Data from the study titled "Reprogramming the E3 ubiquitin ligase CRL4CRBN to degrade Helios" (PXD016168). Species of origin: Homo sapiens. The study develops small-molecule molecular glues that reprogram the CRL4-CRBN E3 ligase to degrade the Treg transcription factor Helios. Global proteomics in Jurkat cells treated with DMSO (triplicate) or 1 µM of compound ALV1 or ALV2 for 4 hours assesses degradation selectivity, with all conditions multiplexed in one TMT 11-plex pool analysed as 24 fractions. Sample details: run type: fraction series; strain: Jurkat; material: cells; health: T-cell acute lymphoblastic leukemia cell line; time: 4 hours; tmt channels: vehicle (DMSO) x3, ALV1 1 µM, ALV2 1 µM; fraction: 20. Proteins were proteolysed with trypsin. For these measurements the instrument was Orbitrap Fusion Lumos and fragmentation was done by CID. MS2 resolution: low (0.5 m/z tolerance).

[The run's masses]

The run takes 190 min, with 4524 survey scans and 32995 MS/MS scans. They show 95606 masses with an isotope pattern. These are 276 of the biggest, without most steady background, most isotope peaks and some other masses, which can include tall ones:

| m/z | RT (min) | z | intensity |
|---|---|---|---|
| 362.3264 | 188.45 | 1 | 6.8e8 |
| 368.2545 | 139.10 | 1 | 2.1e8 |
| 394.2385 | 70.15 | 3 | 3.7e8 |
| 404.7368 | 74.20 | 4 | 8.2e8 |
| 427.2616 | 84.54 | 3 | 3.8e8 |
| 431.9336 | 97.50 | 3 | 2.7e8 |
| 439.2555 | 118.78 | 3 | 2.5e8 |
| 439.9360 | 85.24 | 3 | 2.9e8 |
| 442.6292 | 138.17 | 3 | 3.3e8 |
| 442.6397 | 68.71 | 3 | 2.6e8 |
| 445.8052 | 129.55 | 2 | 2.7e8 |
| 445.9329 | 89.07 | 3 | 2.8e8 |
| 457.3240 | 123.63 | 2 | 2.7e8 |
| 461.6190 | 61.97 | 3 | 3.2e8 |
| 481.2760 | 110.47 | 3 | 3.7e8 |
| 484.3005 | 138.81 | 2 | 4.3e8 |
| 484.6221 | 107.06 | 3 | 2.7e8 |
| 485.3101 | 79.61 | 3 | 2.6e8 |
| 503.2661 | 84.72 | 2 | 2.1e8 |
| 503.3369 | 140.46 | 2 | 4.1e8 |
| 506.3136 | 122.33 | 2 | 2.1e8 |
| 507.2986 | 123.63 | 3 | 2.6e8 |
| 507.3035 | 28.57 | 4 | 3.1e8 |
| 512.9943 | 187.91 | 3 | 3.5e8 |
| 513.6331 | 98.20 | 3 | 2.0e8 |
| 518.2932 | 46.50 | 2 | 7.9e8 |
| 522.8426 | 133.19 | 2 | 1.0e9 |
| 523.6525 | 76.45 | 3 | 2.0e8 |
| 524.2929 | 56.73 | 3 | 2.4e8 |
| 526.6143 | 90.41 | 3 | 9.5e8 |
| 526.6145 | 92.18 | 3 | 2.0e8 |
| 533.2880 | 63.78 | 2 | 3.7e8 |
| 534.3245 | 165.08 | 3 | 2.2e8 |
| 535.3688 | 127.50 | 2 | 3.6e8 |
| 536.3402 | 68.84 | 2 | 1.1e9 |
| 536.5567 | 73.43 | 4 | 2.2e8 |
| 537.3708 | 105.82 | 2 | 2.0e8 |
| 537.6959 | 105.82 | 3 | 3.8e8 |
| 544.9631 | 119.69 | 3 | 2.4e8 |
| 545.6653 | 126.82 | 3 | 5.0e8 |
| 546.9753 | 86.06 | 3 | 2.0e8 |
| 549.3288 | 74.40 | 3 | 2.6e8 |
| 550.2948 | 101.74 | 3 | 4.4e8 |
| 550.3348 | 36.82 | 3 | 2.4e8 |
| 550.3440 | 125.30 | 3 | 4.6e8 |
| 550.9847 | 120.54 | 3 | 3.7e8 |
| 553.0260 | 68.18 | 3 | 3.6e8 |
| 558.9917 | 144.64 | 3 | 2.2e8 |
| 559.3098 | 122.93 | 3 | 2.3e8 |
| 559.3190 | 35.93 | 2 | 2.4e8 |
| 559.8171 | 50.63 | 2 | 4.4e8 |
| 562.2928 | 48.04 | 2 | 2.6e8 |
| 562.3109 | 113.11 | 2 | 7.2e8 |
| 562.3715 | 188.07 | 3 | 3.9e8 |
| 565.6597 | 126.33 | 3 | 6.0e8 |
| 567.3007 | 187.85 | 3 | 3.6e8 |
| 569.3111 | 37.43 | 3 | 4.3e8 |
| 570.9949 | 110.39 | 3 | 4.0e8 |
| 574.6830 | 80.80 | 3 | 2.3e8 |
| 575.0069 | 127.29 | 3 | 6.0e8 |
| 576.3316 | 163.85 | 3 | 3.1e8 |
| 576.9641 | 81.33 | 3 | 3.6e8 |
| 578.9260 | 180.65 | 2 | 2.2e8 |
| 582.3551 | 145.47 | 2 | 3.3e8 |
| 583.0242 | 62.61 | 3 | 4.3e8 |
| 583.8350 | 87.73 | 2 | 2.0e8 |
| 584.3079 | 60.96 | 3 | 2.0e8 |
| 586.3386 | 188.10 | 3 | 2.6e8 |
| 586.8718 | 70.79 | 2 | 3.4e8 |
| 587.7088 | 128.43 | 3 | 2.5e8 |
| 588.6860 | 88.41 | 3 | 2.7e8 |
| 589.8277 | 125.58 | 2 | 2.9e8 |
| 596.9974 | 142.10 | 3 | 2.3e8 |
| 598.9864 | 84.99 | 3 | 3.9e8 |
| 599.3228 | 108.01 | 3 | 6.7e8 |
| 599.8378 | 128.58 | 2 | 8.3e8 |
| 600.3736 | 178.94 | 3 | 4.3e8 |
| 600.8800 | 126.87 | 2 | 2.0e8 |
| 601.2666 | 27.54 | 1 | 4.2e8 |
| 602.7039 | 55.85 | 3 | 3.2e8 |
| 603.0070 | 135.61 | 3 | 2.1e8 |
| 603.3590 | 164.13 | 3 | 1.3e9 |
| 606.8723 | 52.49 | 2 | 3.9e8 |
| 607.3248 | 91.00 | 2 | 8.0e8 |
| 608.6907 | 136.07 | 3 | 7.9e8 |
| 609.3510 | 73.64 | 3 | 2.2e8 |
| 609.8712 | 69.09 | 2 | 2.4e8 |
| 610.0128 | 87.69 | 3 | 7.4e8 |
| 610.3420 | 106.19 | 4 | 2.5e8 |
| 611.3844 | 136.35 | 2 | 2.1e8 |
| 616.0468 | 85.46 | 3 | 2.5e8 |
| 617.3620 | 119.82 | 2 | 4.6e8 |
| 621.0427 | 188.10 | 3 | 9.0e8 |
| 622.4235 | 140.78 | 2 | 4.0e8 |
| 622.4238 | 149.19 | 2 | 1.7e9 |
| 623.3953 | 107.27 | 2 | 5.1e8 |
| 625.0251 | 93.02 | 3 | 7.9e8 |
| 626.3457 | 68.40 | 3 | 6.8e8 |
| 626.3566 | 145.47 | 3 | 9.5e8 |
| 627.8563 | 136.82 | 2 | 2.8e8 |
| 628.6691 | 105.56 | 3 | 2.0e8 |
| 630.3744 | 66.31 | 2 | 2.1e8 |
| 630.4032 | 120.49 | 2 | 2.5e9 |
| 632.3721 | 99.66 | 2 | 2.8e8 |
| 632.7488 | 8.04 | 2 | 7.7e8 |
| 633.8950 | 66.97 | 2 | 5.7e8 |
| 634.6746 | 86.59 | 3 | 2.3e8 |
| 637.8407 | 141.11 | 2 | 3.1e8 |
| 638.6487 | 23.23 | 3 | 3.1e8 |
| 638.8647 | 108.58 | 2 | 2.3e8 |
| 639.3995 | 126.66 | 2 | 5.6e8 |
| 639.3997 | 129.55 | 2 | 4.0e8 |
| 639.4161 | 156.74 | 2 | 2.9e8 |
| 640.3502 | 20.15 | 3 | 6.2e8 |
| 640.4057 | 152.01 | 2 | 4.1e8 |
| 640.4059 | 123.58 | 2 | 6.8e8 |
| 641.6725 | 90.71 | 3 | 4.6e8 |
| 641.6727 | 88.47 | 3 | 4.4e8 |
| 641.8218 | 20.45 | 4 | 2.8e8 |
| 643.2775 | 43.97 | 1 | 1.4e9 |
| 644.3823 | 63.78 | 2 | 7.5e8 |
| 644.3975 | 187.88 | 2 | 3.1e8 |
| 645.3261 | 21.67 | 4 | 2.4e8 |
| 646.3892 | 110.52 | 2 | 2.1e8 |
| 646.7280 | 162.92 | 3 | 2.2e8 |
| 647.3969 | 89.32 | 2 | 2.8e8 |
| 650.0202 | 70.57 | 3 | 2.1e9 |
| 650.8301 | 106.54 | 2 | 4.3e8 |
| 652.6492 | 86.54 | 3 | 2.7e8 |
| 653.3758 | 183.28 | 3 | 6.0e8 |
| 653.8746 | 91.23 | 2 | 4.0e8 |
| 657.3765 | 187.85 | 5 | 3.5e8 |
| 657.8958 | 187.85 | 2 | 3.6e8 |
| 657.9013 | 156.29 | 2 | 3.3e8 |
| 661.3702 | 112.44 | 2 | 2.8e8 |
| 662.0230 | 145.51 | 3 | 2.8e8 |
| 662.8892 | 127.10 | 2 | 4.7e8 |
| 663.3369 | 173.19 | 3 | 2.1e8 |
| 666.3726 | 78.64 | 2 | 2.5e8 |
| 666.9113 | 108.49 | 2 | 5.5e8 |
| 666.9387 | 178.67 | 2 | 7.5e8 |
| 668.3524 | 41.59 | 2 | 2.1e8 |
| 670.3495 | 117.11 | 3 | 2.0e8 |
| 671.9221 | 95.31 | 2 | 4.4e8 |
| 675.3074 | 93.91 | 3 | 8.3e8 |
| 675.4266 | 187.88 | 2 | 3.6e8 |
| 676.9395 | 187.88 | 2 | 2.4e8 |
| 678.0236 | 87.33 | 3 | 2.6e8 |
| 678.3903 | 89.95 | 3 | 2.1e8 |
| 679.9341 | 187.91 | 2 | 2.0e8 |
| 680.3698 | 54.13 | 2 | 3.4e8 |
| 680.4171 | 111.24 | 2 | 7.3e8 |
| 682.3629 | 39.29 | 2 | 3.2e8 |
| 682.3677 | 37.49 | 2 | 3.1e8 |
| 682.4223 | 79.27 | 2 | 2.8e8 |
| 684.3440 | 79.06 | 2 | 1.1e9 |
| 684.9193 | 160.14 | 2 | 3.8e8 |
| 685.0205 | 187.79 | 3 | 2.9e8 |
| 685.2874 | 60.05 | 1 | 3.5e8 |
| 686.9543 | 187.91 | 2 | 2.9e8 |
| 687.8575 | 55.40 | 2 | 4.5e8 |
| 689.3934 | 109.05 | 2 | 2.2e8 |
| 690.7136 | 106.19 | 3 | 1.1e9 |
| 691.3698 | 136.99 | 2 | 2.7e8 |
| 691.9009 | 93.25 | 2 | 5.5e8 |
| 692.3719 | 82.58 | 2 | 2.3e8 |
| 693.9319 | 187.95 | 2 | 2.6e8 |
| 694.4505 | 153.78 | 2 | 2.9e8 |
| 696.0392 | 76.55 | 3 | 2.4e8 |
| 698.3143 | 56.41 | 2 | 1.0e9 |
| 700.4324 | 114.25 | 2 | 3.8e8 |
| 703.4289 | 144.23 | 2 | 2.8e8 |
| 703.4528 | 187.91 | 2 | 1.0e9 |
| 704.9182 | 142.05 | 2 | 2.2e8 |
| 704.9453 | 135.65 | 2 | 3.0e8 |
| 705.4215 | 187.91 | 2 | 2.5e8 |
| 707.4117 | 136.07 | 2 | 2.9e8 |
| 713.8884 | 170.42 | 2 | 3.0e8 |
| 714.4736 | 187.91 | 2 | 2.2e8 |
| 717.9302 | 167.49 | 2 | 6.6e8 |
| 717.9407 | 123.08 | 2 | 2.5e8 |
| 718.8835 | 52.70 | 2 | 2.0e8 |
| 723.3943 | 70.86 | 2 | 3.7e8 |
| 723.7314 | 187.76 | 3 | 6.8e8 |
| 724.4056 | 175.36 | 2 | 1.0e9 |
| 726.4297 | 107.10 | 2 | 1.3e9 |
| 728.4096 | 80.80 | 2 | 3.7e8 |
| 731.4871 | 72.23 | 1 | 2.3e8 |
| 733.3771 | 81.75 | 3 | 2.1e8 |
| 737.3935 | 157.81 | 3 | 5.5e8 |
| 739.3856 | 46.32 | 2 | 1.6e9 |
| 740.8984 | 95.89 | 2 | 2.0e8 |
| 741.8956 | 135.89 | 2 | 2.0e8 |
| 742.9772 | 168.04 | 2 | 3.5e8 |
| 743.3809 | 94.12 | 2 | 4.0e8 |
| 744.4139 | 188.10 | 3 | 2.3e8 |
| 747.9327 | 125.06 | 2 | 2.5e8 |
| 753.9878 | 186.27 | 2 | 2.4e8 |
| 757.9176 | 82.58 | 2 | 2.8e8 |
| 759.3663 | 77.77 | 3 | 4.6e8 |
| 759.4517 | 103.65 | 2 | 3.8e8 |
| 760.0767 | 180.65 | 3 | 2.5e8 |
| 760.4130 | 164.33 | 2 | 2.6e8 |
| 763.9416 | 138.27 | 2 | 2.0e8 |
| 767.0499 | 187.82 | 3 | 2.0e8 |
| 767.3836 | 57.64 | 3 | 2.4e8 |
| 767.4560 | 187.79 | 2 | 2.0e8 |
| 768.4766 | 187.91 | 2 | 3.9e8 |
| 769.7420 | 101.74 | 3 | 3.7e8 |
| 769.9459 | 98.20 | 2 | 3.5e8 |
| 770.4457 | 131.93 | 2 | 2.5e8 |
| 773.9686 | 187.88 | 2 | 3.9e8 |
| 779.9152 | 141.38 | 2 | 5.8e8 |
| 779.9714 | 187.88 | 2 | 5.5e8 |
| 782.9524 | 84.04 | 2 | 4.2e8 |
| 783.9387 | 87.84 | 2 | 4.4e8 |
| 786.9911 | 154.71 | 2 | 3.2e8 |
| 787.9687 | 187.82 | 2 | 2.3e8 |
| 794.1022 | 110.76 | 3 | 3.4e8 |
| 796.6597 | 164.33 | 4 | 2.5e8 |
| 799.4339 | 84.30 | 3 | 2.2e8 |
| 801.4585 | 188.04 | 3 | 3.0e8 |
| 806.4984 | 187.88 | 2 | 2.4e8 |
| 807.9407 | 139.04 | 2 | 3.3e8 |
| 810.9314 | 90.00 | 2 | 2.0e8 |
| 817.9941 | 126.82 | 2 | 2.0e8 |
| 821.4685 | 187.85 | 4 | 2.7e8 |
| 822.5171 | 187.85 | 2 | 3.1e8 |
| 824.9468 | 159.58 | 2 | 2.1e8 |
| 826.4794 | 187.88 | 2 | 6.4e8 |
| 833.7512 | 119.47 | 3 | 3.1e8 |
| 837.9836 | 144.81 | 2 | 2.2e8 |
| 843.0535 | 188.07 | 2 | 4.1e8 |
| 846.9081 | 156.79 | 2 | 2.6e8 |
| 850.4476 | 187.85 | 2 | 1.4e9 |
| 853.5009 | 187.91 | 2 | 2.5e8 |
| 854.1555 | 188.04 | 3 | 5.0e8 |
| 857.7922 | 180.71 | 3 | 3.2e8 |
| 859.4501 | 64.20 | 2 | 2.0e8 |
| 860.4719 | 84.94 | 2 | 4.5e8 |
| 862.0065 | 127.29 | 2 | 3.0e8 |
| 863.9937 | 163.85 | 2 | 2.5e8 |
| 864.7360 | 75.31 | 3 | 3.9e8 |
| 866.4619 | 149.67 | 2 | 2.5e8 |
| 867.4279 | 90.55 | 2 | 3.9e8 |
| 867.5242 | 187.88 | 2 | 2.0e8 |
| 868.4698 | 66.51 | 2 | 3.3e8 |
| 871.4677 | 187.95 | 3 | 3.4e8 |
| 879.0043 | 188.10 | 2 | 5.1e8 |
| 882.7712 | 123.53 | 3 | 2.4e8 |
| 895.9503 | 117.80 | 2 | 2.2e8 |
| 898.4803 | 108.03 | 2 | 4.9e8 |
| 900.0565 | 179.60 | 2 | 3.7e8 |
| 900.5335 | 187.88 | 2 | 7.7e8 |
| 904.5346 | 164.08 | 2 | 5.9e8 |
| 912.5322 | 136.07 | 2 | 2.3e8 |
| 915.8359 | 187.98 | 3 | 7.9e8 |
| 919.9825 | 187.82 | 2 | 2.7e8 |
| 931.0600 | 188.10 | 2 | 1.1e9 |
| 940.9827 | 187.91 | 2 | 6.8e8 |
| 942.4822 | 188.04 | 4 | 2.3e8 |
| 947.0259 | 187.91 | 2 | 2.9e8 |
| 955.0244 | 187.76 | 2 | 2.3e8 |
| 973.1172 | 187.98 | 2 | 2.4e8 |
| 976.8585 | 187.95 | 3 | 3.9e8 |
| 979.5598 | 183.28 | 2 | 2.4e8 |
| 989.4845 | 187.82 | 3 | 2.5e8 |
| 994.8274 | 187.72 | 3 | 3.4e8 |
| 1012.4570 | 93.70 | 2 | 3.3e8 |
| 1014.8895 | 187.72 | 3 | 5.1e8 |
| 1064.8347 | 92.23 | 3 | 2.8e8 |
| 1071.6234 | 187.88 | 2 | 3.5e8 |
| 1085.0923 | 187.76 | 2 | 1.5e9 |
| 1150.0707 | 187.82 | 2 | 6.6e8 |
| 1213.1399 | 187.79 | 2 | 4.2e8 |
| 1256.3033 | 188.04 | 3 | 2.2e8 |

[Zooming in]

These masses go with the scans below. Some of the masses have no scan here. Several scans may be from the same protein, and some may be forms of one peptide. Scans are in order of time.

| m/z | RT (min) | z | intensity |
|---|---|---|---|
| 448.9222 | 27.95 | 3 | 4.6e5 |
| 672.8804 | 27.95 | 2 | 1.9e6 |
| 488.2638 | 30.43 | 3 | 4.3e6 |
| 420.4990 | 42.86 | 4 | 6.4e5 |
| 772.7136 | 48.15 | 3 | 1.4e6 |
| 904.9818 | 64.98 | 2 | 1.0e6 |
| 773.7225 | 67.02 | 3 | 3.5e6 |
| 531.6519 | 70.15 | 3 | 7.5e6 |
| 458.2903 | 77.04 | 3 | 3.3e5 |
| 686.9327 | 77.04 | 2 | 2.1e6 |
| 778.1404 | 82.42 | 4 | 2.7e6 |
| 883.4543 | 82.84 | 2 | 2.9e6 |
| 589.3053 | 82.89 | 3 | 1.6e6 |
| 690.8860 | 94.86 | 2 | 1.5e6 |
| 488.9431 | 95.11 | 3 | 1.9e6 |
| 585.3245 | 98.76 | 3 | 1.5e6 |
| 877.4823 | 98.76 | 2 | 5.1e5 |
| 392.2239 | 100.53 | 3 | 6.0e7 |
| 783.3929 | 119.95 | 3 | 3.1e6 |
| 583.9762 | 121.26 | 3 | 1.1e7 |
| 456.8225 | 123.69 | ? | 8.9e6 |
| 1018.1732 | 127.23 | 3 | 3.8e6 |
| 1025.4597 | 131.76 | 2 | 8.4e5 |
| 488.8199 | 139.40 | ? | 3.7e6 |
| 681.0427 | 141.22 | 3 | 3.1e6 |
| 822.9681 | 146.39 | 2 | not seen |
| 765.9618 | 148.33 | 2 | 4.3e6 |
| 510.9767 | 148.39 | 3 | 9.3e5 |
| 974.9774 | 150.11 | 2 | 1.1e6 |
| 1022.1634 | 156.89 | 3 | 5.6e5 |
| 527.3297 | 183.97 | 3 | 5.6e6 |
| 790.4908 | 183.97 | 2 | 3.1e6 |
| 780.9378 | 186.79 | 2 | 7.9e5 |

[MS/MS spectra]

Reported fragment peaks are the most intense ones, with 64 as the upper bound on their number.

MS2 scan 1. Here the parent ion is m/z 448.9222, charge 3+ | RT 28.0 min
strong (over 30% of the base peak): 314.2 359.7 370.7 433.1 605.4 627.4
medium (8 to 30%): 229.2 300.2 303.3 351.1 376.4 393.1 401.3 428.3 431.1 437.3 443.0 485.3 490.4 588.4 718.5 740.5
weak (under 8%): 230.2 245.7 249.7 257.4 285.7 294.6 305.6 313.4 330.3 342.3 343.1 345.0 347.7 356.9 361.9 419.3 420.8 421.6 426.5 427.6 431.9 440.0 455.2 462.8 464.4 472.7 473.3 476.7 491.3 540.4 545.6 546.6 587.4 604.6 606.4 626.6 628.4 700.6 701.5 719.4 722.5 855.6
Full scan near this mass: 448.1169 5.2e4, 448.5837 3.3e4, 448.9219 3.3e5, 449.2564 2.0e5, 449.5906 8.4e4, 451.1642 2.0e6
Peak assignments: 376.4 y1 +K[TMT6plex] | 490.4 y2 +N | 605.4 y3 +D | 303.3 y3^2 | 718.5 y4 +I | 359.7 y4^2 | 401.3 b2 +[TMT6plex]-GN | 627.4 b4 +PE | 314.2 b4^2 | 740.5 b5 +I | 370.7 b5^2 | 855.6 b6 +D | 428.3 b6^2 | 485.3 b7^2 +N | 587.4 y3-18 | 588.4 y3-17 | 443.0 prec-18^3 | 491.3 y2 13C | 606.4 y3 13C | 628.4 b4 13C | 719.4 y4 13C
Best match: [TMT6plex]-GNPEIDNK[TMT6plex]
P(correct): 0.99
Protein: Ribonuclease H2 subunit B (RNASEH2B, Q5TBB1)

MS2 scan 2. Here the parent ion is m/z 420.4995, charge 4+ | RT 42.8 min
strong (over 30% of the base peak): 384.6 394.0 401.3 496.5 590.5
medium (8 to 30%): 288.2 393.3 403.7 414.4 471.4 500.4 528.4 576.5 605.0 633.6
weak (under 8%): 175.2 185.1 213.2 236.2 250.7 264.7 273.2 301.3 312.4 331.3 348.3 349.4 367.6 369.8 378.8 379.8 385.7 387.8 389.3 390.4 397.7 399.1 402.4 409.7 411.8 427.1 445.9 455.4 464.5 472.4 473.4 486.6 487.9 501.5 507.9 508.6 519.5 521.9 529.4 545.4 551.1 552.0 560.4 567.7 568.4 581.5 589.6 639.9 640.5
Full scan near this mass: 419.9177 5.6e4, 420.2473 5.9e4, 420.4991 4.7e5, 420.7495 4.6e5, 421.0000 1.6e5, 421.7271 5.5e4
Peak assignments: 175.2 y1 +R | 288.2 y2 +L | 401.3 y3 +I | 500.4 y4 +V | 445.9 y7^2 +RPH | 496.5 y8^2 +T | 576.5 y9^2 +C[Carbamidomethyl] | 384.6 y9^3 | 605.0 y10^2 +G | 403.7 y10^3 | 633.6 y11^2 +G | 301.3 b1 +[TMT6plex]-A | 414.4 b2 +L | 471.4 b3 +G | 528.4 b4 +G | 473.4 b7^2 +C[Carbamidomethyl]TR | 521.9 b8^2 +P | 590.5 b9^2 +H | 394.0 b9^3 | 639.9 b10^2 +V | 273.2 a1 | 402.4 y3 13C | 472.4 b3 13C | 501.5 y4 13C | 529.4 b4 13C
Best match: [TMT6plex]-ALGGC[Carbamidomethyl]TRPHVILR
P(correct): 0.99
Protein: tRNA (34-2'-O)-methyltransferase regulator WDR6 (WDR6, Q9NNW5)

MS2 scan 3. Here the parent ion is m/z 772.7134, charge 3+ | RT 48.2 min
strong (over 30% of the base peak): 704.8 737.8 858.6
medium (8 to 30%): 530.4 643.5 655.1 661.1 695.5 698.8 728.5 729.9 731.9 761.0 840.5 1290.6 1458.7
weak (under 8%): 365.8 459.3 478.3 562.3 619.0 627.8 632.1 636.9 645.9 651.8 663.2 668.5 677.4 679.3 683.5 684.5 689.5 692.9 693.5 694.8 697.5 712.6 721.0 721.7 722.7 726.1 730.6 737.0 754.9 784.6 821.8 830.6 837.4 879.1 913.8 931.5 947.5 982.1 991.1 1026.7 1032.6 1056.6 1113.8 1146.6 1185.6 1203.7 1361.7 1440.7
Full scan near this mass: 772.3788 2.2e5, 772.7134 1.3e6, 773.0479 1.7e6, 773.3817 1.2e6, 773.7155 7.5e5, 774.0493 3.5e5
Peak assignments: 697.5 y6 | 931.5 y8 +FS | 1032.6 y9 +T | 1146.6 y10 +N | 1203.7 y11 +G | 1290.6 y12 +S | 645.9 y12^2 | 1361.7 y13 +A | 1458.7 y14 +P | 729.9 y14^2 | 837.4 y16^2 +SQ | 459.3 b2 +[TMT6plex]-QT | 530.4 b3 +A | 643.5 b4 +I | 730.6 b5 +S | 858.6 b6 +Q | 1026.7 b8 +PA | 1113.8 b9 +S | 693.5 b12^2 +GNT | 879.1 b15^2 +FSH | 947.5 b16^2 +H | 991.1 b17^2 +S | 661.1 b17^3 | 1056.6 b18^2 +M | 704.8 b18^3 | 737.8 b19^3 +V | 679.3 y6-18 | 1185.6 y11-18 | 1440.7 y14-18 | 712.6 b5-18 | 840.5 b6-18 | 684.5 b12-18^2 | 731.9 b19-18^3 | 830.6 a6
Best match: [TMT6plex]-QTAISQPASGNTFSHHSMVS
P(correct): 0.99
Protein: Ubiquitin-associated protein 2-like (UBAP2L, Q14157)

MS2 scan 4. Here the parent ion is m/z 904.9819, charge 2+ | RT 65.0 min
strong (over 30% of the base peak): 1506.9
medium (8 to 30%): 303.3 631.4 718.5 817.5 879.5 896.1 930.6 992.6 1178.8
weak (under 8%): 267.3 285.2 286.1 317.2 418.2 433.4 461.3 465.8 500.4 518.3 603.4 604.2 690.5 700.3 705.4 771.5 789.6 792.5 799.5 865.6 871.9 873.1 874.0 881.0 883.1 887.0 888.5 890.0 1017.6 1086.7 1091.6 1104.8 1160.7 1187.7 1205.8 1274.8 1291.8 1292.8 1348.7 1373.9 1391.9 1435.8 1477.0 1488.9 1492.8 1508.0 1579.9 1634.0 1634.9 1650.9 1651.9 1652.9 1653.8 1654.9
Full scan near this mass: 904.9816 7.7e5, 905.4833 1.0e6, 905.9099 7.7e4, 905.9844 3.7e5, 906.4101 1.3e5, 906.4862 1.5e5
Peak assignments: 303.3 y2 +QR | 418.2 y3 +D | 705.4 y6 +TSV | 792.5 y7 +S | 879.5 y8 +S | 992.6 y9 +I | 1091.6 y10 +V | 1178.8 y11 +S | 1291.8 y12 +I | 1348.7 y13 +G | 1435.8 y14 +S | 1492.8 y15 +G | 461.3 b3 +[TMT6plex]-SGS | 518.3 b4 +G | 631.4 b5 +I | 718.5 b6 +S | 817.5 b7 +V | 930.6 b8 +I | 1017.6 b9 +S | 1104.8 b10 +S | 1205.8 b11 +T | 1292.8 b12 +S | 1391.9 b13 +V | 1506.9 b14 +D | 1634.9 b15 +Q | 285.2 y2-18 | 286.1 y2-17 | 1160.7 y11-18 | 799.5 b7-18 | 1086.7 b10-18 | 1187.7 b11-18 | 1373.9 b13-18 | 1488.9 b14-18 | 603.4 a5 | 896.1 prec-18^2 | 1508.0 b14 13C
Best match: [TMT6plex]-SGSGISVISSTSVDQR
P(correct): 0.99
Protein: Intersectin-1 (ITSN1, Q15811)

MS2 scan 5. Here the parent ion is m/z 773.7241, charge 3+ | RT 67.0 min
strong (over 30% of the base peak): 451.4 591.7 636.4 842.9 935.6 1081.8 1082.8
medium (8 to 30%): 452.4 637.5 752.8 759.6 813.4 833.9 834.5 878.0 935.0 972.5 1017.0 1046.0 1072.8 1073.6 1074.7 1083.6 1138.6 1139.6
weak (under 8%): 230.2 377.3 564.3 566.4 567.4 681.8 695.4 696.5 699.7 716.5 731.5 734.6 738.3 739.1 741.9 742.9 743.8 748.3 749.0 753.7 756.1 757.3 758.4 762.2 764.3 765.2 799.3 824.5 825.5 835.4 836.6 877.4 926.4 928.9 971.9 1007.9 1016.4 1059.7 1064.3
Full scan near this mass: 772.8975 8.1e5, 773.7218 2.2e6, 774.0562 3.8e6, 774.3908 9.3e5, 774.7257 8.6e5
Peak assignments: 451.4 y3 +YIR | 566.4 y4 +D | 695.4 y5 +E | 824.5 y6 +E | 591.7 y7^2 +K[TMT6plex] | 842.9 y12^2 | 377.3 b1 +[TMT6plex]-F | 636.4 b4 +SGD | 764.3 b5 +Q | 1138.6 b9 | 813.4 b11^2 +K[TMT6plex]E | 877.4 b12^2 +E | 935.0 b13^2 +D | 452.4 y3 13C | 567.4 y4 13C | 637.5 b4 13C | 696.5 y5 13C
Best match: [TMT6plex]-FSGDQASTDK[TMT6plex]EEDYIR
P(correct): 0.99
Protein: Ribonuclease H2 subunit B (RNASEH2B, Q5TBB1)

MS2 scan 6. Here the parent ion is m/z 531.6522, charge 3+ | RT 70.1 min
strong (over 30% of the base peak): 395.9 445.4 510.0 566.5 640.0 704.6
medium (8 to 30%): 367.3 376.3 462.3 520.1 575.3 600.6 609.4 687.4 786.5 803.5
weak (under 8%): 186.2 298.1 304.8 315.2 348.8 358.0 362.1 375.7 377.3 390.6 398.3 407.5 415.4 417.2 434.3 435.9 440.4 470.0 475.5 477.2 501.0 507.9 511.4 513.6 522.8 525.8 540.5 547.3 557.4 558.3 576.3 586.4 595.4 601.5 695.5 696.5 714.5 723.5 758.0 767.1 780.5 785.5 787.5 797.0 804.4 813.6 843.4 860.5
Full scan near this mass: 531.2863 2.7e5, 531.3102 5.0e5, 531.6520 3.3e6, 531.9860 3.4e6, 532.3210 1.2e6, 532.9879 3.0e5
Peak assignments: 376.3 y1 +K[TMT6plex] | 367.3 y2^2 +K[TMT6plex] | 395.9 y3^2 +G | 445.4 y4^2 +V | 510.0 y5^2 +E | 566.5 y6^2 +L | 640.0 y7^2 +F | 704.6 y8^2 +E | 186.2 b2 +AN | 315.2 b3 +E | 462.3 b4 +F | 575.3 b5 +L | 803.5 b7 +EV | 860.5 b8 +G | 609.4 b9^2 +K[TMT6plex] | 298.1 b3-17 | 687.4 b6-17 | 786.5 b7-17 | 600.6 b9-18^2 | 377.3 y1 13C | 576.3 b5 13C | 787.5 b7-17 13C | 804.4 b7 13C
Best match: ANEFLEVGK[TMT6plex]K[TMT6plex]
P(correct): 0.99
Protein: Eukaryotic translation initiation factor 3 subunit A (EIF3A, Q14152)

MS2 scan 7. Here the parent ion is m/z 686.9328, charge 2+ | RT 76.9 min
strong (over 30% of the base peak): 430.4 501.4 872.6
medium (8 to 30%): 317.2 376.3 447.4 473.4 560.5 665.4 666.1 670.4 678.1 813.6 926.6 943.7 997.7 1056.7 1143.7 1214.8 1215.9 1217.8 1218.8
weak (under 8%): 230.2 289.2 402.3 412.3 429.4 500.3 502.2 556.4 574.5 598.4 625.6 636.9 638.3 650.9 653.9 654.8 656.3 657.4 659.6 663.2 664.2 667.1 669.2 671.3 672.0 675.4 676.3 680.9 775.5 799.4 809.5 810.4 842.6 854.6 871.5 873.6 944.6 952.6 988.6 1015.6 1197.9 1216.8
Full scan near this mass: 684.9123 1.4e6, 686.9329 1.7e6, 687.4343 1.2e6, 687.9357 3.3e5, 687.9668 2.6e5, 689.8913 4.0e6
Peak assignments: 376.3 y1 +K[TMT6plex] | 447.4 y2 +A | 560.5 y3 +L | 775.5 y5 +SQ | 872.6 y6 +P | 943.7 y7 +A | 1056.7 y8 +L | 317.2 b1 +[TMT6plex]-S | 430.4 b2 +L | 501.4 b3 +A | 598.4 b4 +P | 813.6 b6 +SQ | 926.6 b7 +L | 997.7 b8 +A | 429.4 y2-18 | 854.6 y6-18 | 412.3 b2-18 | 289.2 a1 | 402.3 a2 | 473.4 a3 | 678.1 prec-18^2 | 502.2 b3 13C | 873.6 y6 13C | 944.6 y7 13C
Best match: [TMT6plex]-SLAPSQLAK[TMT6plex]
P(correct): 0.99
Protein: DNA repair and recombination protein RAD54-like (RAD54L, Q92698)

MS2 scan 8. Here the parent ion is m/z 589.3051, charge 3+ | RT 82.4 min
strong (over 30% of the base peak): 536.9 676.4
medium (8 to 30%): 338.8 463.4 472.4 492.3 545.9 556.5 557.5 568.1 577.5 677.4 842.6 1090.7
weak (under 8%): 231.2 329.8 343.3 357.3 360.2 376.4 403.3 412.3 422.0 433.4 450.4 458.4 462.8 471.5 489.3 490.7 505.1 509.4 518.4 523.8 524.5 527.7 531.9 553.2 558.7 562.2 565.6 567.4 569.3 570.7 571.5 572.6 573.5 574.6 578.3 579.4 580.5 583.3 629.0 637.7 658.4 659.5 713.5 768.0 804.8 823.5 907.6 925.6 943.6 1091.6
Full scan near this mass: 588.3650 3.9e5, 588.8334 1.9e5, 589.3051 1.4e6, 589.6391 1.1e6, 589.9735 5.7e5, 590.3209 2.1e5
Peak assignments: 492.3 y4 | 579.4 y5 +S | 676.4 y6 +P | 338.8 y6^2 | 823.5 y7 +M[Oxidation] | 412.3 y7^2 | 462.8 y8^2 +T | 471.5 b2 +[TMT6plex]-LQ | 713.5 b4 +LE | 842.6 b5 +E | 943.6 b6 +T | 472.4 b6^2 | 1090.7 b7 +M[Oxidation] | 545.9 b7^2 | 658.4 y6-18 | 518.4 y9-18^2 | 925.6 b6-18 | 536.9 b7-18^2 | 556.5 a3 | 659.5 y6-18 13C | 677.4 y6 13C | 1091.6 b7 13C
Best match: [TMT6plex]-LQLEETM[Oxidation]PSPYGR
P(correct): 0.99
Protein: DNA topoisomerase 2-beta (TOP2B, Q02880)

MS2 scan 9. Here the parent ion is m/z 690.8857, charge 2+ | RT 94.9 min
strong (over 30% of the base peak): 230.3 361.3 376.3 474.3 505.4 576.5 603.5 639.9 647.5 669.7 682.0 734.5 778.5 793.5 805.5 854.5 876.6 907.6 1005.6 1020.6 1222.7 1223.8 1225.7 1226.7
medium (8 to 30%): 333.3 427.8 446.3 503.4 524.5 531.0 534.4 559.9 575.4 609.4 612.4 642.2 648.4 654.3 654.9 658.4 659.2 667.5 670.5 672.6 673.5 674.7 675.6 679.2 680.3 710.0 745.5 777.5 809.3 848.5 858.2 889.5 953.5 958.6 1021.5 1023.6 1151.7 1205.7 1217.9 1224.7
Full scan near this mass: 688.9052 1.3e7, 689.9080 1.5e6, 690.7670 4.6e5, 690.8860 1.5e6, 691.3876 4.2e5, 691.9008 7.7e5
Peak assignments: 376.3 y1 +K[TMT6plex] | 505.4 y2 +E | 576.5 y3 +A | 647.5 y4 +A | 778.5 y5 +M | 907.6 y6 +E | 1020.6 y7 +I | 361.3 b1 +[TMT6plex]-M | 474.3 b2 +I | 603.5 b3 +E | 734.5 b4 +M | 805.5 b5 +A | 876.6 b6 +A | 1005.6 b7 +E | 333.3 a1 | 575.4 a3 | 777.5 a5 | 682.0 prec-18^2 | 648.4 y4 13C | 1021.5 y7 13C
Best match: [TMT6plex]-MIEMAAEK[TMT6plex]
P(correct): 0.99
Protein: 7SK snRNA methylphosphate capping enzyme (MEPCE, Q7L2J0)

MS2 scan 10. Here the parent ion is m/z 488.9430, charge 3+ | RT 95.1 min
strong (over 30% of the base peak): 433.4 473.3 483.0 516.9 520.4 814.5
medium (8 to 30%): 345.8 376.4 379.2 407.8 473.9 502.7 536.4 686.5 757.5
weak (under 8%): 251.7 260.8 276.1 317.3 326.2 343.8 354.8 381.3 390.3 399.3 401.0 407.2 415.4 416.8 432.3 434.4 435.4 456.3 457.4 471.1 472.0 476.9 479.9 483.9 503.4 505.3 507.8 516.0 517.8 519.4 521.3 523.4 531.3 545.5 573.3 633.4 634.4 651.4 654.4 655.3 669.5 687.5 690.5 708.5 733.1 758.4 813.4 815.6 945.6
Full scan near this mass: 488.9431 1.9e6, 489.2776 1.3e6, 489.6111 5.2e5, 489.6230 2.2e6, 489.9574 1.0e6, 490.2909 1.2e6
Peak assignments: 376.4 y1 +K[TMT6plex] | 433.4 y2 +G | 520.4 y3 +S | 260.8 y3^2 | 651.4 y4 +M | 326.2 y4^2 | 708.5 y5 +G | 354.8 y5^2 | 390.3 y6^2 +A | 573.3 b3 +[TMT6plex]-EDV | 686.5 b4 +L | 757.5 b5 +A | 379.2 b5^2 | 814.5 b6 +G | 407.8 b6^2 | 945.6 b7 +M | 473.3 b7^2 | 516.9 b8^2 +S | 633.4 y4-18 | 690.5 y5-18 | 345.8 y5-18^2 | 507.8 b8-18^2 | 536.4 b9-18^2 | 483.0 prec-18^3 | 434.4 y2 13C | 521.3 y3 13C | 634.4 y4-18 13C | 687.5 b4 13C | 758.4 b5 13C | 815.6 b6 13C
Best match: [TMT6plex]-EDVLAGMSGK[TMT6plex]
P(correct): 0.99
Protein: DNA topoisomerase 2-beta (TOP2B, Q02880)

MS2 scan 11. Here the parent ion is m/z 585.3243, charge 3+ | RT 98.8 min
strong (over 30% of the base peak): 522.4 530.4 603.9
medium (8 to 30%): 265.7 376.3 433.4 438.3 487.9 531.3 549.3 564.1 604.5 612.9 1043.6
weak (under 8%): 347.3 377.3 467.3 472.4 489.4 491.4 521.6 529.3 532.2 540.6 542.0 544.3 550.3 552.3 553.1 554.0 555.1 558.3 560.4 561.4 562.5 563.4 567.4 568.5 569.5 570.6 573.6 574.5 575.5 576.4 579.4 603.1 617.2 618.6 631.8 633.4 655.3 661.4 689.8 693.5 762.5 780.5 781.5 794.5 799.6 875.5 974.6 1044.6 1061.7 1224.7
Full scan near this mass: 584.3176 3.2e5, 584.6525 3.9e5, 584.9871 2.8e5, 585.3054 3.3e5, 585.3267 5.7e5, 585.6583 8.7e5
Peak assignments: 376.3 y1 +K[TMT6plex] | 433.4 y2 +G | 530.4 y3 +P | 265.7 y3^2 | 693.5 y4 +Y | 347.3 y4^2 | 780.5 y5 +S | 561.4 y8^2 +Q[Deamidated]LV | 633.4 b4 | 875.5 b6 +Q[Deamidated]L | 438.3 b6^2 | 974.6 b7 +V | 1061.7 b8 +S | 1224.7 b9 +Y | 612.9 b9^2 | 661.4 b10^2 +P | 689.8 b11^2 +G | 544.3 b3-18 | 1043.6 b8-18 | 522.4 b8-18^2 | 603.9 b9-18^2 | 487.9 b7^2 or y7-18^2 | 377.3 y1 13C | 781.5 y5 13C
Best match: [TMT6plex]-TC[Carbamidomethyl]AAQ[Deamidated]LVSYPGK[TMT6plex]
P(correct): 0.98
Protein: Nuclear cap-binding protein subunit 1 (NCBP1, Q09161)

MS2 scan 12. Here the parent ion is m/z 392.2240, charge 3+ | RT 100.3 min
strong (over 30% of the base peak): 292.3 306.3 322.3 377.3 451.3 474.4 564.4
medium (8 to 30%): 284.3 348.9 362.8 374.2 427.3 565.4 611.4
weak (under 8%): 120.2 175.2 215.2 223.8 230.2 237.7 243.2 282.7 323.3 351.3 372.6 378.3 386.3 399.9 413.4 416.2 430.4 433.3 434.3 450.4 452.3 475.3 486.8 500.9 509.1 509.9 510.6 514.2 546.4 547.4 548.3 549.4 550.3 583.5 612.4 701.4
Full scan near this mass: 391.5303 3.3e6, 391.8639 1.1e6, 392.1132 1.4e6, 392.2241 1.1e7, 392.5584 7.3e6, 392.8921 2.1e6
Peak assignments: 175.2 y1 +R | 322.3 y2 +F | 451.3 y3 +E | 564.4 y4 +L | 282.7 y4^2 | 701.4 y5 +H | 351.3 y5^2 | 399.9 y6^2 +P | 377.3 b1 +[TMT6plex]-F | 474.4 b2 +P | 611.4 b3 +H | 306.3 b3^2 | 362.8 b4^2 +L | 427.3 b5^2 +E | 500.9 b6^2 +F | 433.3 y3-18 | 378.3 b1 13C | 434.3 y3-18 13C | 452.3 y3 13C | 475.3 b2 13C | 565.4 y4 13C | 612.4 b3 13C
Best match: [TMT6plex]-FPHLEFR
P(correct): 0.99
Protein: Porphobilinogen deaminase (HMBS, P08397)

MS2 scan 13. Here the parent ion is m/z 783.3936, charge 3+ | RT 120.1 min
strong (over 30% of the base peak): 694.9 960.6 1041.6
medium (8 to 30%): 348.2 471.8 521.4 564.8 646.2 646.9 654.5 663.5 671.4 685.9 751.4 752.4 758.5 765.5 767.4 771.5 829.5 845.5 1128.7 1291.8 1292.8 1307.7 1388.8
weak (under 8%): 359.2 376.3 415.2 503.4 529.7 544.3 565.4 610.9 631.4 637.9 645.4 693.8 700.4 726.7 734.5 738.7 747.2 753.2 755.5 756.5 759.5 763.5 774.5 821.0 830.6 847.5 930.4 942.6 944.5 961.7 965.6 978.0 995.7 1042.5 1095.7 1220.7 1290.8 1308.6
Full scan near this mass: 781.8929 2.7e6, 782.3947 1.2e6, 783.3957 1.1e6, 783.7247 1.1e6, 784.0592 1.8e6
Peak assignments: 359.2 y3 +SPR | 671.4 y6 +PQS | 758.5 y7 +S | 845.5 y8 +S | 944.5 y9 +V | 1041.6 y10 +P | 521.4 y10^2 | 1128.7 y11 +S | 564.8 y11^2 | 1291.8 y12 +Y | 1388.8 y13 +P | 694.9 y13^2 | 751.4 y14^2 +L | 503.4 b2 +[TMT6plex]-C[Carbamidomethyl]I | 663.5 b3 +C[Carbamidomethyl] | 847.5 b5 +PS | 960.6 b6 +L | 1220.7 b8 +PY | 1307.7 b9 +S | 752.4 b11^2 +PV | 995.7 b16^2 | 685.9 y13-18^2 | 829.5 b5-18 | 942.6 b6-18 | 654.5 b9^2 or y6-17 | 759.5 y7 13C | 961.7 b6 13C | 1042.5 y10 13C | 1308.6 b9 13C
Best match: [TMT6plex]-C[Carbamidomethyl]IC[Carbamidomethyl]PSLPYSPVSSPQSSPR
P(correct): 0.99
Protein: Calcium/calmodulin-dependent protein kinase kinase 2 (CAMKK2, Q96RR4)

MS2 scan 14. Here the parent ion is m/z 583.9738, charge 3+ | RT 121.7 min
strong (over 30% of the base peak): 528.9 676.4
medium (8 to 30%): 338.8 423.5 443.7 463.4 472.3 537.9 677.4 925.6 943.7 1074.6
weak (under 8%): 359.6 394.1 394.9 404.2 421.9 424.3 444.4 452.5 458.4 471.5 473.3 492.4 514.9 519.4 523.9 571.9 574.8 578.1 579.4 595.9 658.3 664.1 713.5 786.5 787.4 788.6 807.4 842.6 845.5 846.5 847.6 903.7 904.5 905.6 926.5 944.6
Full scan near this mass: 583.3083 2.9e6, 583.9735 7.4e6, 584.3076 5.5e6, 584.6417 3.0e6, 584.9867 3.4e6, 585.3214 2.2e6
Against scan 8, the neutral mass is about 15.99 Da lighter. Recurring here: that scan's b2, b5, b6, b6^2, y4, y6 and y6^2. Moved by the same mass, divided by the ion's charge: scan 8's b7 to 1074.6, b7^2 to 537.9, y7 to 807.4, y7^2 to 404.2.
Peak assignments: 492.4 y4 | 676.4 y6 +PS | 338.8 y6^2 | 807.4 y7 +M | 404.2 y7^2 | 471.5 b2 +[TMT6plex]-LQ | 842.6 b5 +LEE | 943.7 b6 +T | 472.3 b6^2 | 1074.6 b7 +M | 537.9 b7^2 | 658.3 y6-18 | 925.6 b6-18 | 463.4 b6-18^2 | 528.9 b7-18^2 | 677.4 y6 13C | 944.6 b6 13C
Best match: [TMT6plex]-LQLEETMPSPYGR
P(correct): 0.99
Protein: DNA topoisomerase 2-beta (TOP2B, Q02880)

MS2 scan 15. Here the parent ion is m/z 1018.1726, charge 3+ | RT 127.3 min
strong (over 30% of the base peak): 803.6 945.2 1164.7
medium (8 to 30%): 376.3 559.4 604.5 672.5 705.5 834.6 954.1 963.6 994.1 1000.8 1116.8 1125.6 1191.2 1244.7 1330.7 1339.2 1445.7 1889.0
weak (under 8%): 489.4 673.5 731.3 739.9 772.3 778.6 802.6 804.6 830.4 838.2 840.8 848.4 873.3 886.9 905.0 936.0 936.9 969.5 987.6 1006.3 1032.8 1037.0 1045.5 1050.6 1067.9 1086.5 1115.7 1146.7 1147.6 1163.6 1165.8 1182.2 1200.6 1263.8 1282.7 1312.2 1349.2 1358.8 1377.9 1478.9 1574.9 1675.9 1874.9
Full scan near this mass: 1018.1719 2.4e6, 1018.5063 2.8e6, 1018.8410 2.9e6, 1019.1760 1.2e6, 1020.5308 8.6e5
Peak assignments: 376.3 y1 +K[TMT6plex] | 489.4 y2 +L | 604.5 y3 +D | 705.5 y4 +T | 834.6 y5 +E | 963.6 y6 +E | 1050.6 y7 +S | 1164.7 y8 +N | 1263.8 y9 +V | 1377.9 y10 +N | 1478.9 y11 +T | 739.9 y11^2 | 905.0 y14^2 +NSE | 969.5 y15^2 +E | 1125.6 y18^2 +PSQ | 1191.2 y19^2 +M | 1312.2 y21^2 +EI | 559.4 b3 +[TMT6plex]-SIE | 672.5 b4 +I | 803.6 b5 +M | 987.6 b7 +PS | 1115.7 b8 +Q | 1244.7 b9 +E | 1358.8 b10 +N | 1445.7 b11 +S | 1574.9 b12 +E | 1675.9 b13 +T | 1889.0 b15 +NV | 945.2 b15^2 | 1045.5 b17^2 +NS | 1282.7 b21^2 | 1339.2 b22^2 +L | 1146.7 y8-18 | 1147.6 y8-17 | 1116.8 y18-18^2 | 1182.2 y19-18^2 | 936.0 b15-18^2 | 673.5 b4 13C | 1165.8 y8 13C
Best match: [TMT6plex]-SIEIMPSQENSETNVNSEETDLK[TMT6plex]
P(correct): 0.99
Protein: Protein PRR14L (PRR14L, Q5THK1)

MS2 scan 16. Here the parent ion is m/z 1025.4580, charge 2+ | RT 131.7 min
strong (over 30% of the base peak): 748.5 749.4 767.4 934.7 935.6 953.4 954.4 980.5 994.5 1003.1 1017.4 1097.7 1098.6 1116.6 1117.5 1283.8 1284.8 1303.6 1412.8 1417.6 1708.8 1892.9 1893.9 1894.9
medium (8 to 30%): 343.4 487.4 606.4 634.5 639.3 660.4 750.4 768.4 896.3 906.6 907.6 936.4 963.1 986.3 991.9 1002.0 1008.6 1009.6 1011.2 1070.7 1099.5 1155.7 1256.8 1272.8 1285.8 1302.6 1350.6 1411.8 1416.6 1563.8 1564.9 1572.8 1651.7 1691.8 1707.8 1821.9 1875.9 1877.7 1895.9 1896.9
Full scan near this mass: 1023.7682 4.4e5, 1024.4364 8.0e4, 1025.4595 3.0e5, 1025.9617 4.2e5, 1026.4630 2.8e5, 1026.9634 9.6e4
Peak assignments: 639.3 y5 | 767.4 y6 +Q | 896.3 y7 +E | 953.4 y8 +G | 1116.6 y9 +Y | 1302.6 y10 +W | 1416.6 y11 +N | 1563.8 y12 +F | 1707.8 y14 +GS | 343.4 b1 +[TMT6plex]-L | 487.4 b3 +GS | 634.5 b4 +F | 748.5 b5 +N | 934.7 b6 +W | 1097.7 b7 +Y | 1283.8 b9 +GE | 1411.8 b10 +Q | 1875.9 b14 | 606.4 a4 | 906.6 a6 | 1017.4 prec-17^2 | 768.4 y6 13C
Best match: [TMT6plex]-LGSFNWYGEQC[Carbamidomethyl]SC[Carbamidomethyl]GR
P(correct): 0.99
Protein: Dual specificity protein phosphatase 12 (DUSP12, Q9UNI6)

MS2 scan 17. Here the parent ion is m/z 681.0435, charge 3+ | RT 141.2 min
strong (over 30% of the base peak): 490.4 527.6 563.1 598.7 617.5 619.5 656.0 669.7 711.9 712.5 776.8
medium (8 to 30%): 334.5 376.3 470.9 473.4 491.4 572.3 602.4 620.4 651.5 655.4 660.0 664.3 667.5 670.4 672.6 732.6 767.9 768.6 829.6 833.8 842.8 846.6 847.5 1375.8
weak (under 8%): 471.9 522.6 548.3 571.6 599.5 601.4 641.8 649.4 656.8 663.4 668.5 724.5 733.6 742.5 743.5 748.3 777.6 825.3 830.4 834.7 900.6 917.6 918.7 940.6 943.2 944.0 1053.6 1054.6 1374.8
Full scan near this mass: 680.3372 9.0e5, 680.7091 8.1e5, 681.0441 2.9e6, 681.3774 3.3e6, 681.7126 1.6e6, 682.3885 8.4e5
Peak assignments: 376.3 y1 +K[TMT6plex] | 490.4 y2 +N | 619.5 y3 +E | 732.6 y4 +L | 846.6 y5 +N | 917.6 y6 +A | 672.6 y10^2 | 940.6 b6 | 470.9 b6^2 | 1053.6 b7 +I | 527.6 b7^2 | 563.1 b8^2 +A | 598.7 b9^2 +A | 655.4 b10^2 +N | 711.9 b11^2 +L | 776.8 b12^2 +E | 833.8 b13^2 +N | 473.4 y2-17 | 601.4 y3-18 | 602.4 y3-17 | 900.6 y6-17 | 670.4 a4 | 491.4 y2 13C | 620.4 y3 13C | 733.6 y4 13C
Best match: [TMT6plex]-HMEALEIAANLENK[TMT6plex]
P(correct): 0.99
Protein: Uncharacterized protein C8orf76 (C8orf76, Q96K31) (or a close relative)

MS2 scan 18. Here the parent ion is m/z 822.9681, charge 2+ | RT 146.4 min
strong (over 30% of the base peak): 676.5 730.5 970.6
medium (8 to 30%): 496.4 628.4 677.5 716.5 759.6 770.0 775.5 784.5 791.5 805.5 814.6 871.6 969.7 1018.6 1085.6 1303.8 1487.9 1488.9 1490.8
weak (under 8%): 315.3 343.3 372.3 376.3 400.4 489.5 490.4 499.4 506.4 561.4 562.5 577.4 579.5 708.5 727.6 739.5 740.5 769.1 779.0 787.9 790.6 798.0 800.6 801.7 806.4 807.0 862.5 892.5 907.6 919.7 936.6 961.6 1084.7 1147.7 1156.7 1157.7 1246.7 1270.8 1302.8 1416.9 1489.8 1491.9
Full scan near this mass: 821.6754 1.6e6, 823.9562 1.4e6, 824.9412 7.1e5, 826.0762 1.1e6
Peak assignments: 376.3 y1 +K[TMT6plex] | 489.5 y2 +L | 739.5 y4 +SY | 969.7 y6 +TE | 1084.7 y7 +N[Deamidated] | 1302.8 y9 +FA | 343.3 b1 +[TMT6plex]-I | 490.4 b2 +F | 561.4 b3 +A | 676.5 b4 +N[Deamidated] | 1156.7 b8 | 759.6 b5-18 | 315.3 a1 | 562.5 b3 13C | 740.5 y4 13C | 1157.7 b8 13C
Best match: [TMT6plex]-IFAN[Deamidated]TESYLK[TMT6plex]
P(correct): 0.99
Protein: Nuclear cap-binding protein subunit 1 (NCBP1, Q09161)

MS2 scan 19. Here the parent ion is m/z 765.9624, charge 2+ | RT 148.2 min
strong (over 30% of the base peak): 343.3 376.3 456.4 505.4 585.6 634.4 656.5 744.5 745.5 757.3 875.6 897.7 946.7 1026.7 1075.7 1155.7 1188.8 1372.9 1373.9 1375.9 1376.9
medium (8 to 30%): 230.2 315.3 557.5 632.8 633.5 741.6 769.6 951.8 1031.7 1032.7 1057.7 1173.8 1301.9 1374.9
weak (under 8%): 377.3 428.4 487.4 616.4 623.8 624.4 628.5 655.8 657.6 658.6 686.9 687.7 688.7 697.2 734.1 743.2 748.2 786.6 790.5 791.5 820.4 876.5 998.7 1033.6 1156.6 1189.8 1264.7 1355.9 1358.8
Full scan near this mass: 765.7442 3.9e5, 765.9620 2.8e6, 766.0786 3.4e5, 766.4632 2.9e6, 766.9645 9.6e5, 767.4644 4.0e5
Peak assignments: 376.3 y1 +K[TMT6plex] | 505.4 y2 +E | 634.4 y3 +E | 875.6 y5 +LQ | 946.7 y6 +A | 1075.7 y7 +E | 1188.8 y8 +L | 343.3 b1 +[TMT6plex]-L | 456.4 b2 +L | 585.6 b3 +E | 656.5 b4 +A | 769.6 b5 +L | 897.7 b6 +Q | 1026.7 b7 +E | 1155.7 b8 +E | 487.4 y2-18 | 616.4 y3-18 | 1057.7 y7-18 | 315.3 a1 | 428.4 a2 | 557.5 a3 | 628.5 a4 | 741.6 a5 | 998.7 a7 | 757.3 prec-18^2 | 377.3 y1 13C | 657.6 b4 13C | 876.5 y5 13C | 1156.6 b8 13C | 1189.8 y8 13C
Best match: [TMT6plex]-LLEALQEEK[TMT6plex]
P(correct): 0.99
Protein: Centrosomal protein of 63 kDa (CEP63, Q96MT8)

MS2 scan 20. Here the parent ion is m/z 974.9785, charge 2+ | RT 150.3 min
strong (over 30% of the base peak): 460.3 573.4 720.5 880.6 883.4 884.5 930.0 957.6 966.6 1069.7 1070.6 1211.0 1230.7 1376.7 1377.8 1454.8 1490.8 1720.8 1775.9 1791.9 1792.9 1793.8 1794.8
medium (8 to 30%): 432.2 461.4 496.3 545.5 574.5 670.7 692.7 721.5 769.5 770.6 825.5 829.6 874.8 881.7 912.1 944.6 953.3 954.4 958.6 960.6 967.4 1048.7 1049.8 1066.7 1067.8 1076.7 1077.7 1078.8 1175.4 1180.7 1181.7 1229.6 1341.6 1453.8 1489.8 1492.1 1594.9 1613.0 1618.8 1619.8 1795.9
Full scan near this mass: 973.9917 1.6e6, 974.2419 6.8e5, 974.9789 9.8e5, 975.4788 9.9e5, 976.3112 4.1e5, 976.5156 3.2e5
Peak assignments: 496.3 y4 | 769.5 y6 +C[Carbamidomethyl]L | 883.4 y7 +N | 1069.7 y9 +SV | 1229.6 y10 +C[Carbamidomethyl] | 1376.7 y11 +F | 1489.8 y12 +L | 1618.8 y13 +E | 460.3 b2 +[TMT6plex]-TE | 573.4 b3 +L | 720.5 b4 +F | 880.6 b5 +C[Carbamidomethyl] | 1066.7 b7 +SV | 1180.7 b8 +N | 1453.8 b10 +C[Carbamidomethyl]L | 1048.7 b7-18 | 1594.9 b12-17 | 545.5 a3 | 461.4 b2 13C | 574.5 b3 13C | 721.5 b4 13C | 881.7 b5 13C
Best match: [TMT6plex]-TELFC[Carbamidomethyl]SVNC[Carbamidomethyl]LSAYR
P(correct): 0.99
Protein: Zinc finger MYM-type protein 4 (ZMYM4, Q5VZL5)

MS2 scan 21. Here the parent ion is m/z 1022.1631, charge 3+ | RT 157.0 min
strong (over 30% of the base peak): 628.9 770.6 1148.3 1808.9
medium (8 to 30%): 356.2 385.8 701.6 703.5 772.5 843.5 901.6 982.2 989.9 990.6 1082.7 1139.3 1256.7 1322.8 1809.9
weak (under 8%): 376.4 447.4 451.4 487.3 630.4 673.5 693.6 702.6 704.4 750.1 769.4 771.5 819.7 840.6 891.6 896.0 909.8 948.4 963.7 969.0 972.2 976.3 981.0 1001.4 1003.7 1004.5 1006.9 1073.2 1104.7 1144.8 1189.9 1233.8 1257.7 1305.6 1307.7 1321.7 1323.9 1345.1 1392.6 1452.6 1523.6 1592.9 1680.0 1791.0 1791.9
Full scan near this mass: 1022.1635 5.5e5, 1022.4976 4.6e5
Peak assignments: 376.4 y1 +K[TMT6plex] | 447.4 y2 +A | 673.5 y4 +PE | 770.6 y5 +P | 385.8 y5^2 | 901.6 y6 +M | 451.4 y6^2 | 1256.7 y9 +PEE | 628.9 y9^2 | 693.6 y10^2 +E | 981.0 y15^2 | 630.4 b4 | 701.6 b5 +A | 772.5 b6 +A | 843.5 b7 +A | 990.6 b8 +F | 1104.7 b9 +N | 1233.8 b10 +E | 1592.9 b13 +DED | 840.6 b14^2 +S | 1808.9 b15 +E | 1082.7 b18^2 +PEE | 1148.3 b19^2 +M | 1345.1 b23^2 | 896.0 b15-18^2 | 1139.3 b19-18^2 | 771.5 y5 13C | 1257.7 y9 13C | 1809.9 b15 13C
Best match: [TMT6plex]-TLSVAAAFNEDEDSEPEEMPPEAK[TMT6plex]
P(correct): 0.99
Protein: PEST proteolytic signal-containing nuclear protein (PCNP, Q8WW12)

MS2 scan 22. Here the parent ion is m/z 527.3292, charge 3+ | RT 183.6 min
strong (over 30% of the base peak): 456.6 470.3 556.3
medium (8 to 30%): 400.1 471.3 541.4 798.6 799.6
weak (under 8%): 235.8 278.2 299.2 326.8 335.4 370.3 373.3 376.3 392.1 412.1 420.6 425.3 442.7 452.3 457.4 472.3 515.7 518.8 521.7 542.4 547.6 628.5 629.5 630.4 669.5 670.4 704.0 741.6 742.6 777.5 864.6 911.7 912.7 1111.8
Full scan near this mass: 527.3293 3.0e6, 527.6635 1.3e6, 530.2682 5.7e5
Peak assignments: 470.3 y4 | 235.8 y4^2 | 541.4 y5 +A | 669.5 y6 +Q | 335.4 y6^2 | 628.5 b4 | 741.6 b5 +L | 798.6 b6 +G | 400.1 b6^2 | 456.6 b7^2 +L | 556.3 b9^2 +QA | 452.3 y4-18 | 521.7 prec-18^3
Best match: [TMT6plex]-LATLLGLQAPPTR
P(correct): 0.99
Protein: Eukaryotic translation initiation factor 3 subunit A (EIF3A, Q14152)

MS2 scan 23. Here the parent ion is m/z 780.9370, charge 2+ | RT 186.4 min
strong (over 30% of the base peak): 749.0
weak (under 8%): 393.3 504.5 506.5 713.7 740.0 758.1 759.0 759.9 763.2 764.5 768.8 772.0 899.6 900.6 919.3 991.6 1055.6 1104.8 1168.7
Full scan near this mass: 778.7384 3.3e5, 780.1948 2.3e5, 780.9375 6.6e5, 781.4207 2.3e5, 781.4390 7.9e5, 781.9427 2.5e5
Peak assignments: 772.0 prec-18^2
Best match: [TMT6plex]-YIFTM[Oxidation]LSTLAR
P(correct): 0.60
Protein: DNA topoisomerase 2-beta (TOP2B, Q02880), if the peptide is right

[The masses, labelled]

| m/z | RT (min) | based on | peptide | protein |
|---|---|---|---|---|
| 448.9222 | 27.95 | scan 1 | [TMT6plex]-GNPEIDNK[TMT6plex] | RNASEH2B |
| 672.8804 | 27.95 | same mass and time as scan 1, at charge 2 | [TMT6plex]-GNPEIDNK[TMT6plex] | RNASEH2B |
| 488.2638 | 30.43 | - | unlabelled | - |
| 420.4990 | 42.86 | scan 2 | [TMT6plex]-ALGGC[Carbamidomethyl]TRPHVILR | WDR6 |
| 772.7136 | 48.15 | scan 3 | [TMT6plex]-QTAISQPASGNTFSHHSMVS | UBAP2L |
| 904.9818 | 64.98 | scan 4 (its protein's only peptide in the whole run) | [TMT6plex]-SGSGISVISSTSVDQR | ITSN1 (rests on one peptide) |
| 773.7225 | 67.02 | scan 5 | [TMT6plex]-FSGDQASTDK[TMT6plex]EEDYIR | RNASEH2B |
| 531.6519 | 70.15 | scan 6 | ANEFLEVGK[TMT6plex]K[TMT6plex] | EIF3A |
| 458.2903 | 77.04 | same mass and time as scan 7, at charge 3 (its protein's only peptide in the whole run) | [TMT6plex]-SLAPSQLAK[TMT6plex] | RAD54L (rests on one peptide) |
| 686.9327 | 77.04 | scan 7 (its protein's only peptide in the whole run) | [TMT6plex]-SLAPSQLAK[TMT6plex] | RAD54L (rests on one peptide) |
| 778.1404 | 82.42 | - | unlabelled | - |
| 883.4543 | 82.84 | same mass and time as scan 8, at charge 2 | [TMT6plex]-LQLEETM[Oxidation]PSPYGR | TOP2B |
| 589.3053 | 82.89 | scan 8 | [TMT6plex]-LQLEETM[Oxidation]PSPYGR | TOP2B |
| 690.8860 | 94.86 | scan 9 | [TMT6plex]-MIEMAAEK[TMT6plex] | MEPCE |
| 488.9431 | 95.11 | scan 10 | [TMT6plex]-EDVLAGMSGK[TMT6plex] | TOP2B |
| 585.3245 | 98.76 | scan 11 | [TMT6plex]-TC[Carbamidomethyl]AAQ[Deamidated]LVSYPGK[TMT6plex] | NCBP1 |
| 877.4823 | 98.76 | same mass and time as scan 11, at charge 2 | [TMT6plex]-TC[Carbamidomethyl]AAQ[Deamidated]LVSYPGK[TMT6plex] | NCBP1 |
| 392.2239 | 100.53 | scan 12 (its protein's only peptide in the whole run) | [TMT6plex]-FPHLEFR | HMBS (rests on one peptide) |
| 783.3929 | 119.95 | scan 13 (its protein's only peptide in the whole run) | [TMT6plex]-C[Carbamidomethyl]IC[Carbamidomethyl]PSLPYSPVSSPQSSPR | CAMKK2 (rests on one peptide) |
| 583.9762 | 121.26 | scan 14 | [TMT6plex]-LQLEETMPSPYGR | TOP2B |
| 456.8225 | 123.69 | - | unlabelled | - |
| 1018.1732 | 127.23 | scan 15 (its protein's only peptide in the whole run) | [TMT6plex]-SIEIMPSQENSETNVNSEETDLK[TMT6plex] | PRR14L (rests on one peptide) |
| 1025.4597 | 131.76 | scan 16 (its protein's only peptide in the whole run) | [TMT6plex]-LGSFNWYGEQC[Carbamidomethyl]SC[Carbamidomethyl]GR | DUSP12 (rests on one peptide) |
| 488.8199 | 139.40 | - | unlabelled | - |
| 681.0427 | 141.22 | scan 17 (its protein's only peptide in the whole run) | [TMT6plex]-HMEALEIAANLENK[TMT6plex] | C8orf76 (or a close relative) (rests on one peptide) |
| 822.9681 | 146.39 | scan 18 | [TMT6plex]-IFAN[Deamidated]TESYLK[TMT6plex] | NCBP1 |
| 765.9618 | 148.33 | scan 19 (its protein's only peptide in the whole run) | [TMT6plex]-LLEALQEEK[TMT6plex] | CEP63 (rests on one peptide) |
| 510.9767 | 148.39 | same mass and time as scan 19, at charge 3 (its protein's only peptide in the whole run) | [TMT6plex]-LLEALQEEK[TMT6plex] | CEP63 (rests on one peptide) |
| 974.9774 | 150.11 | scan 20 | [TMT6plex]-TELFC[Carbamidomethyl]SVNC[Carbamidomethyl]LSAYR | ZMYM4 |
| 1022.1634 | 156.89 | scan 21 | [TMT6plex]-TLSVAAAFNEDEDSEPEEMPPEAK[TMT6plex] | PCNP |
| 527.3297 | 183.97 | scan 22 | [TMT6plex]-LATLLGLQAPPTR | EIF3A |
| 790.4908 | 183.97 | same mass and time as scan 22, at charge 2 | [TMT6plex]-LATLLGLQAPPTR | EIF3A |
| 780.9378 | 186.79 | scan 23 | [TMT6plex]-YIFTM[Oxidation]LSTLAR (uncertain) | TOP2B, if the peptide is right |

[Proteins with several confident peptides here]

- Scans 1 and 5: 2 peptides of Ribonuclease H2 subunit B (RNASEH2B, Q5TBB1). These scans cover residues 146-153 and 195-210 of its 312 residues.
- Scans 6 and 22: 2 peptides of Eukaryotic translation initiation factor 3 subunit A (EIF3A, Q14152). These scans cover residues 15-24 and 355-367 of its 1382 residues.
- Scans 8, 10 and 14: 2 peptides of DNA topoisomerase 2-beta (TOP2B, Q02880). These scans cover residues 1205-1214 and 1228-1240 of its 1626 residues. Scan 23 may belong here too.
- Scans 11 and 18: 2 peptides of Nuclear cap-binding protein subunit 1 (NCBP1, Q09161). These scans cover residues 195-204 and 331-342 of its 790 residues.